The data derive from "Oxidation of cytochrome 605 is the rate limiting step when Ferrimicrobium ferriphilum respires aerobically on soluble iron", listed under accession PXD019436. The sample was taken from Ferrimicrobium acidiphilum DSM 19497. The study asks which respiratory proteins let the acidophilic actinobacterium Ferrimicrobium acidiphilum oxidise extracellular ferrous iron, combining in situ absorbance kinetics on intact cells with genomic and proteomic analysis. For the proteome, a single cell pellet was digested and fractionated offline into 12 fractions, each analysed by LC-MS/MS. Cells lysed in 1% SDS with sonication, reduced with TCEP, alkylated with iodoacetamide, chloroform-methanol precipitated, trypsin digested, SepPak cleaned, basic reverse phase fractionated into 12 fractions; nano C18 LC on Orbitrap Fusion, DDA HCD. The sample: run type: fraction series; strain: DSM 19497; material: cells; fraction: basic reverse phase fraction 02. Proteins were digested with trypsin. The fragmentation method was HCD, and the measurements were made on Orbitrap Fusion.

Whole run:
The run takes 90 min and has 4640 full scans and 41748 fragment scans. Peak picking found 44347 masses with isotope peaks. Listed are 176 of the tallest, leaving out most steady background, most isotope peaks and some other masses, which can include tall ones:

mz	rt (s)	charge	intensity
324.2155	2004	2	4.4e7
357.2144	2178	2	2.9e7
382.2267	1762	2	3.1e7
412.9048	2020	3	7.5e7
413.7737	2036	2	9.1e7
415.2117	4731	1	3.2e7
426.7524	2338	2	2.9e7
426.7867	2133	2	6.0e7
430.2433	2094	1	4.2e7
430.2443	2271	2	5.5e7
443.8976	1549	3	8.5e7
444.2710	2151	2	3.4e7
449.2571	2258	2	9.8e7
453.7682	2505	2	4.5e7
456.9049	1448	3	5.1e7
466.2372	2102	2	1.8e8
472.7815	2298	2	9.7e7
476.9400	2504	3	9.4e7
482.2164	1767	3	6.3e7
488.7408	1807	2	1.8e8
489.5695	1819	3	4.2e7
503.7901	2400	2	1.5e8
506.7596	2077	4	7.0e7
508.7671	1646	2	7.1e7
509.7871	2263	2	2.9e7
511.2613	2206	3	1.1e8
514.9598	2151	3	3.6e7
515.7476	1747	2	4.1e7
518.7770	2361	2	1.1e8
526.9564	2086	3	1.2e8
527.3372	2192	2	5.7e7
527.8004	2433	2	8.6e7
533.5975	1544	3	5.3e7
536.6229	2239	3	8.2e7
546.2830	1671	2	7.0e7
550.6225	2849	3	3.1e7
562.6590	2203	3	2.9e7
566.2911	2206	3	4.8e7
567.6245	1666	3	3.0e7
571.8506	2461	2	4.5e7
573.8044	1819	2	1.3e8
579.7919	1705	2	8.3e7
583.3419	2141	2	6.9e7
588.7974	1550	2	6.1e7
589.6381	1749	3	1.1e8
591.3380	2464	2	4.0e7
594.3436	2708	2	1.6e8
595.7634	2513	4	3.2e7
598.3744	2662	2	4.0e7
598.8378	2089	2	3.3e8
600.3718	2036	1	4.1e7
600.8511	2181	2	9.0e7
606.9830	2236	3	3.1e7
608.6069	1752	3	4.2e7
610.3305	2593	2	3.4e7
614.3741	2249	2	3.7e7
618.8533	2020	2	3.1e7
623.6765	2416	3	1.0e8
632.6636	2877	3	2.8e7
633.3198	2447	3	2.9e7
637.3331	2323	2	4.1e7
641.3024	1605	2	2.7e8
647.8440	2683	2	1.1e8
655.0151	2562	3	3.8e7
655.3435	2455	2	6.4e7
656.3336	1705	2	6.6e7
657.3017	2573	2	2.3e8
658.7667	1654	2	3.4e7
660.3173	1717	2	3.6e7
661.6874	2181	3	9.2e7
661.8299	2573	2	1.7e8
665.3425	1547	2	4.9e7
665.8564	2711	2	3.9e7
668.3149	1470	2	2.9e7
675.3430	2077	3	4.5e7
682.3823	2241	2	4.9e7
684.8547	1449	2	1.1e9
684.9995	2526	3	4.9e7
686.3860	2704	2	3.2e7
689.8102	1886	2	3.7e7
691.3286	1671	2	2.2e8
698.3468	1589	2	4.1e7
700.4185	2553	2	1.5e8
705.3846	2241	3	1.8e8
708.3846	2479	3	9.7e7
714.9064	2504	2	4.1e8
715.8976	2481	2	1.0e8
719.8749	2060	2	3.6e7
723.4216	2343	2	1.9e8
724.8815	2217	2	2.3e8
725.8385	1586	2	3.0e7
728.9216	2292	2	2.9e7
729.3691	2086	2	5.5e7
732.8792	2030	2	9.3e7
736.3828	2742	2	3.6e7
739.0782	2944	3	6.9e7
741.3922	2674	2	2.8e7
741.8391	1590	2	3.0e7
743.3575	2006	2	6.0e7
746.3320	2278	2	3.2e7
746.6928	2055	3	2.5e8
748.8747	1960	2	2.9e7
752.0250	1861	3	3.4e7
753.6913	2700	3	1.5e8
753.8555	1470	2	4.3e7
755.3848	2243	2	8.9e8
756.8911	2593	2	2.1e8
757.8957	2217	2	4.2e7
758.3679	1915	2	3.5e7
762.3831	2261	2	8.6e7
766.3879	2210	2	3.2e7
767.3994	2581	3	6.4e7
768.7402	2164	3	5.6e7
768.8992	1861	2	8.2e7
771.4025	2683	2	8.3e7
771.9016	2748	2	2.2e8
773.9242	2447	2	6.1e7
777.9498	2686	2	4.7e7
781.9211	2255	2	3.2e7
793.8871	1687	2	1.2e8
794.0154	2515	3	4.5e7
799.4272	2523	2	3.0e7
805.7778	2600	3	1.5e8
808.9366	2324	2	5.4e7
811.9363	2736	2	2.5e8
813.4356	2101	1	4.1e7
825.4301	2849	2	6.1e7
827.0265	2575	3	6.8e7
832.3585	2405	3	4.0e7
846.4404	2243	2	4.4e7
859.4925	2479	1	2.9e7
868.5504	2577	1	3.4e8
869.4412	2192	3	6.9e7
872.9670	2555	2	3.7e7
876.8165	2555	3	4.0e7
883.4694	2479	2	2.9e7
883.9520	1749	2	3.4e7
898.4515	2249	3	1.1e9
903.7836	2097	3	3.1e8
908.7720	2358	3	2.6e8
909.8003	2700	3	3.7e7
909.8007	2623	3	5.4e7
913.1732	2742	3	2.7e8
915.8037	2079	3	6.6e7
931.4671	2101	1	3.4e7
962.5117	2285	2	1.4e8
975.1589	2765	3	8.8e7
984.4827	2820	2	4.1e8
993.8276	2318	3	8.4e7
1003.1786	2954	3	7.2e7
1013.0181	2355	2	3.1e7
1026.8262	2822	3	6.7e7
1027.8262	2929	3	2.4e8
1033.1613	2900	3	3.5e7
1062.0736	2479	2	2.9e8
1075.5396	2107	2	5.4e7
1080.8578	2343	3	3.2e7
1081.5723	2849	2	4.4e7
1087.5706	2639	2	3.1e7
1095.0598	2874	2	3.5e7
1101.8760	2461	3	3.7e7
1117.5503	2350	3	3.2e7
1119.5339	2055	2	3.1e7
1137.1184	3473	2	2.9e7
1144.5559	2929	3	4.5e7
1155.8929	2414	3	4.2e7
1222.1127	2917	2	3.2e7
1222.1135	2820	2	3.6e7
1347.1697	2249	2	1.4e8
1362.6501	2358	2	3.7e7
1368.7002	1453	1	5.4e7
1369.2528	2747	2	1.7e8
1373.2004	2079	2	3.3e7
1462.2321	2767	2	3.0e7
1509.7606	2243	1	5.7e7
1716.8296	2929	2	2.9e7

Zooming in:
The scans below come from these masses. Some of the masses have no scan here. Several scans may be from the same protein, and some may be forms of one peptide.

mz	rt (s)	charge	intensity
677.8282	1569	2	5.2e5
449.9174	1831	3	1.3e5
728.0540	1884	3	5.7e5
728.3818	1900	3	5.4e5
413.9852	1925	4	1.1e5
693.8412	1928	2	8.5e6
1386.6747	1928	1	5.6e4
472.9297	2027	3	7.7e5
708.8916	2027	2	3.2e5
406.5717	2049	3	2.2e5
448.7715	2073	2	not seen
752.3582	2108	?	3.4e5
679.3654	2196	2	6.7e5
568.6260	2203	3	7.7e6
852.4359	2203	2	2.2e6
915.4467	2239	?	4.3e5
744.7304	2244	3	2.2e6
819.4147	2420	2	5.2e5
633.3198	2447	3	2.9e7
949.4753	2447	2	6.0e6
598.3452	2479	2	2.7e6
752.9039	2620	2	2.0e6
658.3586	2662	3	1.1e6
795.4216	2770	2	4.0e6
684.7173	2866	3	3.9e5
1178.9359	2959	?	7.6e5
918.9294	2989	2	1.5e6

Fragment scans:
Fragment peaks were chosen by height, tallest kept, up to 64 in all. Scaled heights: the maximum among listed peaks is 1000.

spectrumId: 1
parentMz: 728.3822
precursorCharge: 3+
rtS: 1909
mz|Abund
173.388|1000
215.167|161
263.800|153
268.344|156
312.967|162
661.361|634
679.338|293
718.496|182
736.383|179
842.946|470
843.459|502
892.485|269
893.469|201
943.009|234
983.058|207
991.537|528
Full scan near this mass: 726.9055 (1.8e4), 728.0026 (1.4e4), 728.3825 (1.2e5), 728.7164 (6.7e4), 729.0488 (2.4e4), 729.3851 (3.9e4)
Candidates, best first:
1. SNPTVTILSQHQATN[+0.9840]GTLTAK, probability 0.55
2. SNPTVTILSQHQ[+0.9840]ATNGTLTAK, probability 0.20
3. SNPTVTILSQ[+0.9840]HQATNGTLTAK, probability 0.15
Fragment annotation for the first candidate: 661.361 = y19 3+, 679.338 = y13 2+, 842.946 = y16 2+, 892.485 = y17 2+, 943.009 = y18 2+, 991.537 = y19 2+

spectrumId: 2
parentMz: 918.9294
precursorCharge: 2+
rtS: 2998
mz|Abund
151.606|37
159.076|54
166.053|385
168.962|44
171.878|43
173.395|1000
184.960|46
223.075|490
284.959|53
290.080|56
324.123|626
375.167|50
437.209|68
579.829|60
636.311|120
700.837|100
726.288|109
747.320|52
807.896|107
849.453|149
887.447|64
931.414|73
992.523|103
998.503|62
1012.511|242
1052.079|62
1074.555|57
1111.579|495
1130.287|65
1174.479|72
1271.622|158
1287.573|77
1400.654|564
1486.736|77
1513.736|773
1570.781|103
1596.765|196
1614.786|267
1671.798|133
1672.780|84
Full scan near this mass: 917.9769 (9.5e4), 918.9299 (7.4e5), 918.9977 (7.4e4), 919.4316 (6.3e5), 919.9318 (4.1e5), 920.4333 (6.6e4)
Candidates, best first:
1. LLNELEHYVC[+57.0215]EITGM[+15.9949], probability 0.99
Fragment annotation: 159.076 = y2-CH4SO, 166.053 = y1, 223.075 = y2, 290.080 = int. C[+57.0215]E, 324.123 = y3, 437.209 = y4, 636.311 = b10 2+, 700.837 = b11 2+, 807.896 = b13 2+, 849.453 = b7, 1012.511 = b8, 1111.579 = b9, 1271.622 = b10, 1400.654 = b11, 1513.736 = b12, 1596.765 = b13-H2O, 1614.786 = b13, 1671.798 = b14

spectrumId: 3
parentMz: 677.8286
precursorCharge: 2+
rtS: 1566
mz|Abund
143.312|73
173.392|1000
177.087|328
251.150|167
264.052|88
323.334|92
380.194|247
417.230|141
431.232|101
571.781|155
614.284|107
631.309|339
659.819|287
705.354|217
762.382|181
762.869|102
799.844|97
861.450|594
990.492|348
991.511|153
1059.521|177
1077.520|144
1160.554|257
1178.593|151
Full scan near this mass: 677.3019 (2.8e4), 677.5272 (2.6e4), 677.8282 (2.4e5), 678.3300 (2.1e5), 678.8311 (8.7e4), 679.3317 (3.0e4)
Candidates, best first:
1. LHEPVEGVESTTG, probability 0.99
Fragment annotation: 177.087 = y2, 251.150 = b2, 380.194 = b3, 431.232 = b8 2+, 631.309 = b12-H2O 2+, 705.354 = b6, 762.382 = b7, 861.450 = b8, 990.492 = b9, 1059.521 = b10-H2O, 1077.520 = b10, 1160.554 = b11-H2O

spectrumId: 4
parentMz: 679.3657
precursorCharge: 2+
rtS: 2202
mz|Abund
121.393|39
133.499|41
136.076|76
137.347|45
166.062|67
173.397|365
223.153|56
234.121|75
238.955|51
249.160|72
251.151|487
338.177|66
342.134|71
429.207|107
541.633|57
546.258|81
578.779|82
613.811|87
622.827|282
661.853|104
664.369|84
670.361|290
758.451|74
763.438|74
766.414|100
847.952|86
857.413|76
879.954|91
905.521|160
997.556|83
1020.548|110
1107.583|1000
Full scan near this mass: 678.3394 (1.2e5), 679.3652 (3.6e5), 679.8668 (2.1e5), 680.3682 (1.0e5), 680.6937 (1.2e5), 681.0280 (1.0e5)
Candidates, best first:
1. LHSDFSGLVGGLR, probability 0.99
Fragment annotation: 223.153 = a2, 251.151 = b2, 338.177 = b3, 429.207 = b8 2+, 613.811 = y12-H2O 2+, 622.827 = y12 2+, 670.361 = p-H2O 2+, 758.451 = y8, 857.413 = b8, 905.521 = y9, 1020.548 = y10, 1107.583 = y11

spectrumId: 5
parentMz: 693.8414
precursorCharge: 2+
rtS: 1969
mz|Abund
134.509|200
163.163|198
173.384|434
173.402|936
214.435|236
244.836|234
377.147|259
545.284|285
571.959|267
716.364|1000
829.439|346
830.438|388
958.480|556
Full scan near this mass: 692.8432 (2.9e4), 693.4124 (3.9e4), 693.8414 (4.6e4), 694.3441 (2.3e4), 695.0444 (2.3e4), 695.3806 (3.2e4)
Candidates, best first:
1. EEAVELPEVSER, probability 0.90
Fragment annotation: 716.364 = y6, 829.439 = y7, 958.480 = y8

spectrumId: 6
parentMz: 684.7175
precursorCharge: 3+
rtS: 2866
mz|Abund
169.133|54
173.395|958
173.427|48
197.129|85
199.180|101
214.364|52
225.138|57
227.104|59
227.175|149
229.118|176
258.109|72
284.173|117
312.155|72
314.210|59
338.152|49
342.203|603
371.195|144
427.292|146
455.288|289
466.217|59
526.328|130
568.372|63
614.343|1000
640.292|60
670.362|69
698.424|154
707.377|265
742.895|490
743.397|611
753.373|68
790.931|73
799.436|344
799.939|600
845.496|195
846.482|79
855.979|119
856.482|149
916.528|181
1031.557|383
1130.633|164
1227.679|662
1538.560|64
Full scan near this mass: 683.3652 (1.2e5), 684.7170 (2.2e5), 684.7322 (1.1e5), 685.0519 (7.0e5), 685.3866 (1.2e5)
Candidates, best first:
1. LDILIAGEPVDAFSTIIHK, probability 0.99
Fragment annotation: 169.133 = int. PV-CO, 197.129 = int. PV, 199.180 = int. IL-CO, 227.104 = int. EP, 227.175 = int. IL, 229.118 = b2, 258.109 = int. AGE, 284.173 = y2, 312.155 = int. PVD, 314.210 = a3, 342.203 = b3, 371.195 = int. IAGE, 427.292 = a4, 455.288 = b4, 568.372 = b5, 614.343 = y11 2+, 698.424 = y6, 707.377 = y13 2+, 742.895 = y14 2+, 743.397 = y14 2+ 13C, 799.436 = y15 2+, 799.939 = y15 2+ 13C, 845.496 = y7, 855.979 = y16 2+, 856.482 = y16 2+ 13C, 916.528 = y8, 1031.557 = y9, 1130.633 = y10, 1227.679 = y11

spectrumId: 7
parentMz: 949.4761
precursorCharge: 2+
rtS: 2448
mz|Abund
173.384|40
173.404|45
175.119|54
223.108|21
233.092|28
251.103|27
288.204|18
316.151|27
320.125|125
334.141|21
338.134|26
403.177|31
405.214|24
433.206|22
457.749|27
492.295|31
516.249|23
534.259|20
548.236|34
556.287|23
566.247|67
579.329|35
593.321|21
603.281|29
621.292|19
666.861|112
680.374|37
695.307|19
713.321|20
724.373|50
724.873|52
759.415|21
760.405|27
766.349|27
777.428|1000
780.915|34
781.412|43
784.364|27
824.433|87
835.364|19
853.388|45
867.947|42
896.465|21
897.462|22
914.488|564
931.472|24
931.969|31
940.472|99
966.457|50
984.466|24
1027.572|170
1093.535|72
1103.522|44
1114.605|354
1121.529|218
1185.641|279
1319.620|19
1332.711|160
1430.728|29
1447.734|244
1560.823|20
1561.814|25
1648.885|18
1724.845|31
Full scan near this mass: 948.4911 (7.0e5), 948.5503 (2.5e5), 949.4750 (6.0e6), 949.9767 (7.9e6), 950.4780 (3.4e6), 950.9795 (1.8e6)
Candidates, best first:
1. YSSIDFASLHPTSGFLR, probability 0.99
Fragment annotation: 175.119 = y1, 223.108 = a2, 233.092 = b2-H2O, 251.103 = b2, 288.204 = y2, 316.151 = int. SID, 320.125 = b3-H2O, 334.141 = int. DFA, 338.134 = b3, 405.214 = int. SGFL, 433.206 = b4-H2O, 457.749 = y8 2+, 492.295 = y4, 548.236 = b5-H2O, 566.247 = b5, 579.329 = y5, 593.321 = y11 2+, 666.861 = y12 2+, 680.374 = y6, 695.307 = b6-H2O, 713.321 = b6, 724.373 = y13 2+, 724.873 = y13 2+ 13C, 759.415 = y7-H2O, 760.405 = y7-NH3, 766.349 = b7-H2O, 777.428 = y7, 780.915 = y14 2+, 781.412 = y14 2+ 13C, 824.433 = y15 2+, 867.947 = y16 2+, 897.462 = y8-NH3, 914.488 = y8, 940.472 = p-H2O 2+, 966.457 = b9-H2O, 984.466 = b9, 1027.572 = y9, 1093.535 = a10, 1103.522 = b10-H2O, 1114.605 = y10, 1121.529 = b10, 1185.641 = y11, 1319.620 = b12, 1332.711 = y12, 1447.734 = y13, 1560.823 = y14, 1561.814 = y14 13C

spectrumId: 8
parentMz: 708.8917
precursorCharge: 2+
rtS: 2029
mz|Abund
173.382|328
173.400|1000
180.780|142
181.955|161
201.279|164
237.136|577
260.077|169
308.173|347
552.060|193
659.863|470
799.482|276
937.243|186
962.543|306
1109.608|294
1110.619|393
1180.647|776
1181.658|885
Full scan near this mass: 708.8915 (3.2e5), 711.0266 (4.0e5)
Candidates, best first:
1. VHAFYGNAVVLAR, probability 0.90
Fragment annotation: 237.136 = b2, 308.173 = b3, 799.482 = y8, 962.543 = y9, 1109.608 = y10, 1110.619 = y10 13C, 1180.647 = y11, 1181.658 = y11 13C

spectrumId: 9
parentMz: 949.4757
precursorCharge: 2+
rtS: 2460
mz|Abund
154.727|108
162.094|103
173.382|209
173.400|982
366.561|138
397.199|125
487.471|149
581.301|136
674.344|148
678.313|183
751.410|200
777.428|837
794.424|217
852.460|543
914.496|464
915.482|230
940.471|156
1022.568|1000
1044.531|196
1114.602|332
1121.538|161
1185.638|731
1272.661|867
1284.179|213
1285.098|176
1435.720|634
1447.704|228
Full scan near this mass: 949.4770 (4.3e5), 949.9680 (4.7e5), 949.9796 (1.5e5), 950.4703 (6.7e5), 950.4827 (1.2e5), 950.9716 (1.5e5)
Same precursor as scan 7 and at about the same time. The peaks in common include scan 7's b10, y7, y8, y10 and y11.
Candidates, best first:
1. YSSIDFASLHPTSGFLR, probability 0.90
Fragment annotation: 777.428 = y7, 914.496 = y8, 940.471 = p-H2O 2+, 1114.602 = y10, 1121.538 = b10, 1185.638 = y11

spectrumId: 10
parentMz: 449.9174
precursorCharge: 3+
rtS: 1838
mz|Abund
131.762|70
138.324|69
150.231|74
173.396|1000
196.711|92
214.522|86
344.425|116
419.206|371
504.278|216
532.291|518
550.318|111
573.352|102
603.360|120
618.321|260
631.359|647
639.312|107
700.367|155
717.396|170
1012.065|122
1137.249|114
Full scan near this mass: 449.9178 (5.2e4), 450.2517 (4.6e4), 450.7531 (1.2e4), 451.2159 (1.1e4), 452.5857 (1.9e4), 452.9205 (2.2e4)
Candidates, best first:
1. RFDIVVNAGTQK, probability 0.90
Fragment annotation: 419.206 = b3, 504.278 = y5, 532.291 = b4, 603.360 = a5, 618.321 = y6, 631.359 = b5, 700.367 = y7-NH3, 717.396 = y7

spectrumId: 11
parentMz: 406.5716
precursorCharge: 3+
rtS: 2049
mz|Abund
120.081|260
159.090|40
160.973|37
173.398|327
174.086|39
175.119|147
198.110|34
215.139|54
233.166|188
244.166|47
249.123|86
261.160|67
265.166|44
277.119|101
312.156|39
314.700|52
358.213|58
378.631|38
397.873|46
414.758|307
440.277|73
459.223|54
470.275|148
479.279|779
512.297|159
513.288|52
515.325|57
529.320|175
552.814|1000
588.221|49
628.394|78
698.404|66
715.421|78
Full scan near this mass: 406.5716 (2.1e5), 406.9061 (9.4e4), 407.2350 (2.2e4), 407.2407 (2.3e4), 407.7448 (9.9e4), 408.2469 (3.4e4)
Candidates, best first:
1. IFELSVPTRR, probability 0.99
Fragment annotation: 120.081 = imm(F), 175.119 = y1, 233.166 = a2, 249.123 = int. FE-CO, 261.160 = b2, 265.166 = y4 2+, 277.119 = int. FE, 314.700 = y5 2+, 358.213 = y6 2+, 414.758 = y7 2+, 470.275 = y8-H2O 2+, 479.279 = y8 2+, 512.297 = y4-NH3, 513.288 = b9-H2O 2+, 529.320 = y4, 552.814 = y9 2+, 628.394 = y5, 698.404 = y6-NH3, 715.421 = y6

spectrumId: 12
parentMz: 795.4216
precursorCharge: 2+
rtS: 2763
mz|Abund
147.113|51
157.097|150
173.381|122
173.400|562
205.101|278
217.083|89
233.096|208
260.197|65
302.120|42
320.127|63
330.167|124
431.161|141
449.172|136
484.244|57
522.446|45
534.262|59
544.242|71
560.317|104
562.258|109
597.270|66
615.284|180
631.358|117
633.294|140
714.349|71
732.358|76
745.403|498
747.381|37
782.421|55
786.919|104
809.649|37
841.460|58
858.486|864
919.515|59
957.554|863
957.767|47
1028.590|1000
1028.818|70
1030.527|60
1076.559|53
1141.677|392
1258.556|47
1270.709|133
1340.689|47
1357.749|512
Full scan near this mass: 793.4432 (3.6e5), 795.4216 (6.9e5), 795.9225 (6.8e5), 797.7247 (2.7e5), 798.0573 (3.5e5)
Candidates, best first:
1. TMSELAVLNANWLK, probability 0.99
Fragment annotation: 147.113 = y1, 205.101 = a2, 217.083 = int. SE, 233.096 = b2, 260.197 = y2, 302.120 = b3-H2O, 320.127 = b3, 330.167 = int. SEL, 431.161 = b4-H2O, 449.172 = b4, 534.262 = a5, 544.242 = b5-H2O, 560.317 = y4, 562.258 = b5, 615.284 = b6-H2O, 631.358 = y5, 633.294 = b6, 714.349 = b7-H2O, 732.358 = b7, 745.403 = y6, 786.919 = p-NH3 2+, 841.460 = y7-NH3, 858.486 = y7, 957.554 = y8, 1028.590 = y9, 1030.527 = b10, 1141.677 = y10, 1270.709 = y11, 1357.749 = y12

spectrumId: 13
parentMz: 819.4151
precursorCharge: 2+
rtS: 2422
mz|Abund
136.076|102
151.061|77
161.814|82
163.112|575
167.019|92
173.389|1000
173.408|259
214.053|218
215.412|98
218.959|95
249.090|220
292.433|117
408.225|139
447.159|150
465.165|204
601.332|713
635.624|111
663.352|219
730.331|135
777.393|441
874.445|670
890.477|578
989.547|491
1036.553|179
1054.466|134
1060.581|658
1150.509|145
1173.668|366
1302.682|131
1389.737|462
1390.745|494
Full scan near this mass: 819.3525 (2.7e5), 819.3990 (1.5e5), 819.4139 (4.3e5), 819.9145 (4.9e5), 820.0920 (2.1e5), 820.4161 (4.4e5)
Candidates, best first:
1. TM[+15.9949]SELAVLNANW[+31.9898]LK, probability 0.85
Fragment annotation: 249.090 = b2, 447.159 = b4-H2O, 465.165 = b4, 663.352 = y5, 777.393 = y6, 890.477 = y7, 989.547 = y8, 1060.581 = y9, 1173.668 = y10, 1389.737 = y12, 1390.745 = y12 13C

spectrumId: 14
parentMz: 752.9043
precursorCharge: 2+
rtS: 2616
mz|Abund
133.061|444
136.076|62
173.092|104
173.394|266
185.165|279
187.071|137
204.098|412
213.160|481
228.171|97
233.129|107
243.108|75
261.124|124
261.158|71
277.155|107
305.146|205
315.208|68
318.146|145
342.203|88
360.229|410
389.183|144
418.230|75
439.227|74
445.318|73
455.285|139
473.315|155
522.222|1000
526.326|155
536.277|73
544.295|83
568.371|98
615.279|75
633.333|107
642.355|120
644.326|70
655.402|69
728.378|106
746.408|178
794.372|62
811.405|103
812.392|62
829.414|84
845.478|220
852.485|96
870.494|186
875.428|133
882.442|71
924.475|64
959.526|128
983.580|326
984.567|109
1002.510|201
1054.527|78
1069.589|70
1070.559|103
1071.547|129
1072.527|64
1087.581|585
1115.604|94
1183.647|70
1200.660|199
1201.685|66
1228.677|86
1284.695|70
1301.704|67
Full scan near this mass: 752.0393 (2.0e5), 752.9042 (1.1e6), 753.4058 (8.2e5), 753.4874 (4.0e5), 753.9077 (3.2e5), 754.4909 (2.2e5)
Candidates, best first:
1. IVFLGSEVNQLTAN, probability 0.99
Fragment annotation: 133.061 = y1, 173.092 = int. TA, 185.165 = a2, 187.071 = y2-NH3, 204.098 = y2, 213.160 = b2, 243.108 = int. NQ, 261.158 = int. FL, 305.146 = y3, 360.229 = b3, 418.230 = y4, 445.318 = a4, 473.315 = b4, 746.408 = b7, 845.478 = b8, 959.526 = b9, 1070.559 = b10-NH3, 1087.581 = b10, 1183.647 = b11-NH3, 1200.660 = b11, 1284.695 = b12-NH3, 1301.704 = b12

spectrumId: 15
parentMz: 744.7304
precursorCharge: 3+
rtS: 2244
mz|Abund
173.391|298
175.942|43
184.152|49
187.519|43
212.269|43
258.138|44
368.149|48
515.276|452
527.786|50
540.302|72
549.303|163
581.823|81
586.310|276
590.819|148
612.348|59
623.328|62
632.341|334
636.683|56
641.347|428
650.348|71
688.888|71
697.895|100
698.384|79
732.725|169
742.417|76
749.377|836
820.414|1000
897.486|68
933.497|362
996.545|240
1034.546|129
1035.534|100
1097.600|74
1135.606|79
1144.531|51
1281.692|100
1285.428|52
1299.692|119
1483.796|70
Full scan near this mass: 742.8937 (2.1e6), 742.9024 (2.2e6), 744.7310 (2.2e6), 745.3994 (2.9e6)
Candidates, best first:
1. LDVQRPSTVTTTLAYAPGWR, probability 0.99
Fragment annotation: 258.138 = y4 2+, 515.276 = y4, 540.302 = b10-H2O 2+, 549.303 = b10 2+, 586.310 = y5, 590.819 = b11-H2O 2+, 612.348 = b5, 641.347 = b12-H2O 2+, 650.348 = b12 2+, 697.895 = b13-H2O 2+, 698.384 = b13-NH3 2+, 742.417 = b14 2+, 749.377 = y6, 820.414 = y7, 897.486 = b8, 933.497 = y8, 996.545 = b9, 1034.546 = y9, 1097.600 = b10, 1135.606 = y10, 1281.692 = b12-H2O, 1299.692 = b12, 1483.796 = b14

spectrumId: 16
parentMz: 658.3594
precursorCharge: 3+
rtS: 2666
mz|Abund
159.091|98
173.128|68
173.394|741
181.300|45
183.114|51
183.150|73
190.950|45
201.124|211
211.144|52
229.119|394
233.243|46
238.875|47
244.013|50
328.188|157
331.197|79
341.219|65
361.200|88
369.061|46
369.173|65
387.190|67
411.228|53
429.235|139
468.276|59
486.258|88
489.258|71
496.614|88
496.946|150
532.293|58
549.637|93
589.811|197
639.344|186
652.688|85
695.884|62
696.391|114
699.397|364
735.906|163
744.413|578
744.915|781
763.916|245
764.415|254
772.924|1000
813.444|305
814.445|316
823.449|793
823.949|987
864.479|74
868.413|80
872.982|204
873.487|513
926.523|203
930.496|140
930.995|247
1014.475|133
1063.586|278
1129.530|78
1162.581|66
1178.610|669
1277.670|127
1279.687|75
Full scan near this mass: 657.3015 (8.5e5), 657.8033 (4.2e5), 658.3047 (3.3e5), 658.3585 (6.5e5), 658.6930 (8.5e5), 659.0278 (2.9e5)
Candidates, best first:
1. LDVTGPLVN[+0.9840]HLNPLQWR, probability 0.99
Fragment annotation: 159.091 = imm(W), 183.150 = int. PL-CO, 201.124 = a2, 211.144 = int. PL, 229.119 = b2, 328.188 = b3, 361.200 = y2, 411.228 = b4-H2O, 429.235 = b4, 486.258 = b5, 489.258 = y3, 532.293 = y8 2+, 589.811 = y9 2+, 639.344 = y10 2+, 652.688 = p-NH3 3+, 695.884 = y11 2+, 696.391 = b7, 699.397 = y5, 735.906 = y12-NH3 2+, 744.413 = y12 2+, 744.915 = y12 2+ 13C, 764.415 = y13-NH3 2+, 772.924 = y13 2+, 813.444 = y6, 814.445 = y14-H2O 2+, 823.449 = y14 2+, 823.949 = y14 2+ 13C, 872.982 = y15 2+, 926.523 = y7, 930.496 = y16 2+, 930.995 = y16 2+ 13C, 1063.586 = y8, 1178.610 = y9, 1277.670 = y10

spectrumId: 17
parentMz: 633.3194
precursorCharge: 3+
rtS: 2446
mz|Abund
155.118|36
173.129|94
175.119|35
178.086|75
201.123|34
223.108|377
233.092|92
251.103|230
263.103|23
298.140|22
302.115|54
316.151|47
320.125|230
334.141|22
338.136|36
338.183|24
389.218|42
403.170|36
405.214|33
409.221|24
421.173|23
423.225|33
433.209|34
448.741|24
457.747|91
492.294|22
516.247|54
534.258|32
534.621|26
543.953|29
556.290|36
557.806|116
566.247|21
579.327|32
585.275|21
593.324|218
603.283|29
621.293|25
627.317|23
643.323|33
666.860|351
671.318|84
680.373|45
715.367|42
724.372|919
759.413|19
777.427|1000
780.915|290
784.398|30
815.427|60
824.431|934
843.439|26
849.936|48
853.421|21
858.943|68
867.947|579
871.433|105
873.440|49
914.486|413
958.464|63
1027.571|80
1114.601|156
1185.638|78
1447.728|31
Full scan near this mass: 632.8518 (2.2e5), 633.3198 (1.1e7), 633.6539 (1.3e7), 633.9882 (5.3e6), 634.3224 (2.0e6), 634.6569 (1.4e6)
Same neutral mass as scan 9, in a different charge state and at about the same time. Shared peaks include scan 9's y7, y8, y10 and y11.
Candidates, best first:
1. YSSIDFASLHPTSGFLR, probability 0.99
Fragment annotation: 173.129 = int. SI-CO, 175.119 = y1, 201.123 = int. SI, 223.108 = a2, 233.092 = b2-H2O, 251.103 = b2, 263.103 = int. DF, 298.140 = int. SID-H2O, 316.151 = int. SID, 320.125 = b3-H2O, 334.141 = int. DFA, 338.136 = b3, 338.183 = int. SLH, 389.218 = y7 2+, 405.214 = int. SGFL, 409.221 = int. ASLH, 421.173 = int. DFAS, 433.209 = b4-H2O, 448.741 = y8-H2O 2+, 457.747 = y8 2+, 492.294 = y4, 557.806 = y10 2+, 566.247 = b5, 579.327 = y5, 593.324 = y11 2+, 627.317 = p-H2O 3+, 666.860 = y12 2+, 680.373 = y6, 715.367 = y13-H2O 2+, 724.372 = y13 2+, 759.413 = y7-H2O, 777.427 = y7, 780.915 = y14 2+, 815.427 = y15-H2O 2+, 824.431 = y15 2+, 853.421 = b16-H2O 2+, 858.943 = y16-H2O 2+, 867.947 = y16 2+, 914.486 = y8, 1027.571 = y9, 1114.601 = y10, 1185.638 = y11, 1447.728 = y13

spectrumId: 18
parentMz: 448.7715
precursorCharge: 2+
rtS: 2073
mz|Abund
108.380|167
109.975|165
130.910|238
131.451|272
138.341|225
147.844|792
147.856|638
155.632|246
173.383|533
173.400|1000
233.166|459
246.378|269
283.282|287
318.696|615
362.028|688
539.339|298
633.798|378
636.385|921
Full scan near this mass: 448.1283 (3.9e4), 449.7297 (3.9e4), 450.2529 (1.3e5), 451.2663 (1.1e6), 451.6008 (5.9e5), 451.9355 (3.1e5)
Candidates, best first:
1. FLPGPLPR, probability 0.60
Fragment annotation: 233.166 = a2, 318.696 = y6 2+, 539.339 = y5, 636.385 = y6

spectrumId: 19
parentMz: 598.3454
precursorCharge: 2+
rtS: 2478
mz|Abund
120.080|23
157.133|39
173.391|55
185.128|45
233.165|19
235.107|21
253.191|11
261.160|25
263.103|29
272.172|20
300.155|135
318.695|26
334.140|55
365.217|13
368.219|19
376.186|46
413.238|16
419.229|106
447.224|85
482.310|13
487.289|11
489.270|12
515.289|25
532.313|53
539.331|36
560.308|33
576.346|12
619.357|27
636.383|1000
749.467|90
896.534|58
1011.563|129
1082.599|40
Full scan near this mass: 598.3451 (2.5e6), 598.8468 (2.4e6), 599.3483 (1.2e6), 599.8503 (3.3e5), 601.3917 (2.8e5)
Candidates, best first:
1. LADFLPGPLPR, probability 0.99
Fragment annotation: 120.080 = imm(F), 157.133 = a2, 185.128 = b2, 233.165 = int. FL-CO, 235.107 = int. DF-CO, 261.160 = int. FL, 263.103 = int. DF, 272.172 = y2, 300.155 = b3, 318.695 = y6 2+, 334.140 = int. ADF, 365.217 = int. LPGP, 376.186 = int. DFL, 419.229 = a4, 447.224 = b4, 482.310 = y4, 532.313 = a5, 539.331 = y5, 560.308 = b5, 619.357 = y6-NH3, 636.383 = y6, 749.467 = y7, 896.534 = y8, 1011.563 = y9, 1082.599 = y10

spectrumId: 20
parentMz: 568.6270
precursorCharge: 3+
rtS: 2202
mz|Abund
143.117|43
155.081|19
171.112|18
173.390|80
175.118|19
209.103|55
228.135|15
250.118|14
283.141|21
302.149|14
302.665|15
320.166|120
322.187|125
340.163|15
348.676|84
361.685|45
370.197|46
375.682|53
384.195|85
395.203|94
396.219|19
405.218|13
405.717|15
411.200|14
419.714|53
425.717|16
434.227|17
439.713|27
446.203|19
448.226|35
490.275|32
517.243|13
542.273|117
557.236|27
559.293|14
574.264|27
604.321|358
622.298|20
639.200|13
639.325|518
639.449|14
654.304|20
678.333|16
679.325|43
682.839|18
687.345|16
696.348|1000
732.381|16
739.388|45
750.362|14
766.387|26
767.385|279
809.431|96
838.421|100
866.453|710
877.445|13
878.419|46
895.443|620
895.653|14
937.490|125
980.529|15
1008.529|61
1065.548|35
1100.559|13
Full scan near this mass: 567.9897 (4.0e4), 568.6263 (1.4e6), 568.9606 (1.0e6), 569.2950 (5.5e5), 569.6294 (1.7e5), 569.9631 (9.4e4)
Candidates, best first:
1. AHLPANYAGIGPFGYR, probability 0.99
Fragment annotation: 143.117 = int. GI-CO, 155.081 = int. GP, 171.112 = int. GI, 175.118 = y1, 209.103 = b2, 228.135 = int. GIG, 283.141 = int. PAN, 302.149 = int. GPF, 302.665 = b6 2+, 320.166 = y5 2+, 322.187 = b3, 340.163 = y6-NH3 2+, 348.676 = y6 2+, 375.682 = b7-NH3 2+, 384.195 = b7 2+, 395.203 = y3, 405.218 = y7 2+, 411.200 = b8-NH3 2+, 419.714 = b8 2+, 439.713 = b9-NH3 2+, 446.203 = int. PANY, 448.226 = b9 2+, 490.275 = b5, 517.243 = int. PANYA, 542.273 = y4, 574.264 = int. PANYAG, 604.321 = b6, 622.298 = y5-NH3, 639.325 = y5, 679.325 = y6-NH3, 696.348 = y6, 739.388 = a7, 750.362 = b7-NH3, 767.385 = b7, 809.431 = y7, 838.421 = b8, 866.453 = y8, 878.419 = b9-NH3, 895.443 = b9, 937.490 = y9, 980.529 = a10, 1008.529 = b10, 1065.548 = b11, 1100.559 = y10

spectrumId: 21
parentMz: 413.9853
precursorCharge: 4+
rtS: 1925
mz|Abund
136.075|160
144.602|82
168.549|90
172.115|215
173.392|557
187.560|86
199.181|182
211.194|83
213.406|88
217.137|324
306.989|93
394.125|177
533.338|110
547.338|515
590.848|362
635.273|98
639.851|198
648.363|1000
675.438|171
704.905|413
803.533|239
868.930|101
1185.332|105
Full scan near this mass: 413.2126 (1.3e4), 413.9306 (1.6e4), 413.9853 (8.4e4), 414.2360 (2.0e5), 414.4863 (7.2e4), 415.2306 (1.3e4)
Candidates, best first:
1. MIIDDYVKKPFKR, probability 0.99
Fragment annotation: 136.075 = imm(Y), 217.137 = a2, 394.125 = int. DDY, 533.338 = y8 2+, 547.338 = y4, 590.848 = y9 2+, 639.851 = y10-NH3 2+, 648.363 = y10 2+, 675.438 = y5, 704.905 = y11 2+, 803.533 = y6

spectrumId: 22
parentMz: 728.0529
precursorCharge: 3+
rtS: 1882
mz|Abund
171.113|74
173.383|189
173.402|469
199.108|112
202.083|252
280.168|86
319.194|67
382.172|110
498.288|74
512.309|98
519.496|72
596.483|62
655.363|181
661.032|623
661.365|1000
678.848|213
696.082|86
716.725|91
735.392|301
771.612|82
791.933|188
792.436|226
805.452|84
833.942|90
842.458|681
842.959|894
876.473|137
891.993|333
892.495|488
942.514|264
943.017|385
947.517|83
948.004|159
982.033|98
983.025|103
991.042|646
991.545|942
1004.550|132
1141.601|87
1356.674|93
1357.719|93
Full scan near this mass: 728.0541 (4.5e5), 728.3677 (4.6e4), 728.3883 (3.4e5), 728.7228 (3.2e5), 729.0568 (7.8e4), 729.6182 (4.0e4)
Candidates, best first:
1. SNPTVTILSQHQATNGTLTAK, probability 0.99
Fragment annotation: 202.083 = b2, 319.194 = y3, 382.172 = b4-H2O, 512.309 = int. PTVTI, 661.032 = y19 3+, 661.365 = y19 3+ 13C, 678.848 = y13 2+, 735.392 = y14 2+, 791.933 = y15 2+, 792.436 = y15 2+ 13C, 805.452 = y8, 833.942 = y16-NH3 2+, 842.458 = y16 2+, 842.959 = y16 2+ 13C, 876.473 = y9, 891.993 = y17 2+, 892.495 = y17 2+ 13C, 942.514 = y18 2+, 943.017 = y18 2+ 13C, 982.033 = y19-H2O 2+, 991.042 = y19 2+, 991.545 = y19 2+ 13C, 1004.550 = y10, 1141.601 = y11, 1356.674 = y13

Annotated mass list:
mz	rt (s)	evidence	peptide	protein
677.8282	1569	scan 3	LHEPVEGVESTTG	ER-bound oxygenase mpaB/mpaB'/Rubber oxygenase catalytic domain-containing protein (A0A0D8FU16)
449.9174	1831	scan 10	RFDIVVNAGTQK	Bacterial membrane protein YfhO (A0A0D8FXK0)
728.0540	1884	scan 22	SNPTVTILSQHQATNGTLTAK	Bacterial membrane protein YfhO (A0A0D8FXK0)
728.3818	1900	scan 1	SNPTVTILSQHQATN[+0.9840]GTLTAK (site uncertain)	Bacterial membrane protein YfhO (A0A0D8FXK0)
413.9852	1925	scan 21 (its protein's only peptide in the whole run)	MIIDDYVKKPFKR	Succinate dehydrogenase hydrophobic membrane anchor subunit (A0A0D8FRM8) (rests on one peptide)
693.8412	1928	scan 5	EEAVELPEVSER	gcvPB
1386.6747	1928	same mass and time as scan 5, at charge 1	EEAVELPEVSER	gcvPB
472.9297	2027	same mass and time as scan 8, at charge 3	VHAFYGNAVVLAR	gcvPB
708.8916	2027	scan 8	VHAFYGNAVVLAR	gcvPB
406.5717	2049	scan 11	IFELSVPTRR	gcvPB
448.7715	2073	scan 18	FLPGPLPR (uncertain)	gcvPB, if the peptide is right
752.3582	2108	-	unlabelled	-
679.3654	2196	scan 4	LHSDFSGLVGGLR	ER-bound oxygenase mpaB/mpaB'/Rubber oxygenase catalytic domain-containing protein (A0A0D8FU16)
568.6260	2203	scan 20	AHLPANYAGIGPFGYR	Bacterial membrane protein YfhO (A0A0D8FXK0)
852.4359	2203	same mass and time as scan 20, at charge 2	AHLPANYAGIGPFGYR	Bacterial membrane protein YfhO (A0A0D8FXK0)
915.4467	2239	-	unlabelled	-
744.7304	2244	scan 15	LDVQRPSTVTTTLAYAPGWR	Bacterial membrane protein YfhO (A0A0D8FXK0)
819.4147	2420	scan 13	TM[+15.9949]SELAVLNANW[+31.9898]LK	gcvPB
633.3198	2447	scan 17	YSSIDFASLHPTSGFLR	Bacterial membrane protein YfhO (A0A0D8FXK0)
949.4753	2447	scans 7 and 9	YSSIDFASLHPTSGFLR	Bacterial membrane protein YfhO (A0A0D8FXK0)
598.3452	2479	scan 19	LADFLPGPLPR	gcvPB
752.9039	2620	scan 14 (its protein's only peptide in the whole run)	IVFLGSEVNQLTAN	clpP1 (rests on one peptide)
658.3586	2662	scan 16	LDVTGPLVN[+0.9840]HLNPLQWR	Bacterial membrane protein YfhO (A0A0D8FXK0)
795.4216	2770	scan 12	TMSELAVLNANWLK	gcvPB
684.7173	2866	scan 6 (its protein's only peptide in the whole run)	LDILIAGEPVDAFSTIIHK	lepA (rests on one peptide)
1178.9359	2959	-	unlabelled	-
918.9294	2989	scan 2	LLNELEHYVC[+57.0215]EITGM[+15.9949]	gcvPB

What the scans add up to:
- Scans 1, 7, 9, 10, 15, 16, 17, 20 and 22: 6 peptides of Bacterial membrane protein YfhO (FEAC_03120, A0A0D8FXK0). These scans cover residues 256-271, 716-744 and 750-807 of its 874 residues.
- Scans 2, 5, 8, 11, 12, 13 and 19: 6 peptides of glycine dehydrogenase (aminomethyl-transferring) (gcvPB, A0A0D8FXH1). These scans cover residues 27-36, 59-70, 132-146, 310-320, 340-352 and 367-380 of its 504 residues. Scan 18 may belong here too.
- Scans 3 and 4: 2 peptides of ER-bound oxygenase mpaB/mpaB'/Rubber oxygenase catalytic domain-containing protein (FEAC_25090, A0A0D8FU16). These scans cover residues 14-26 and 83-95 of its 265 residues.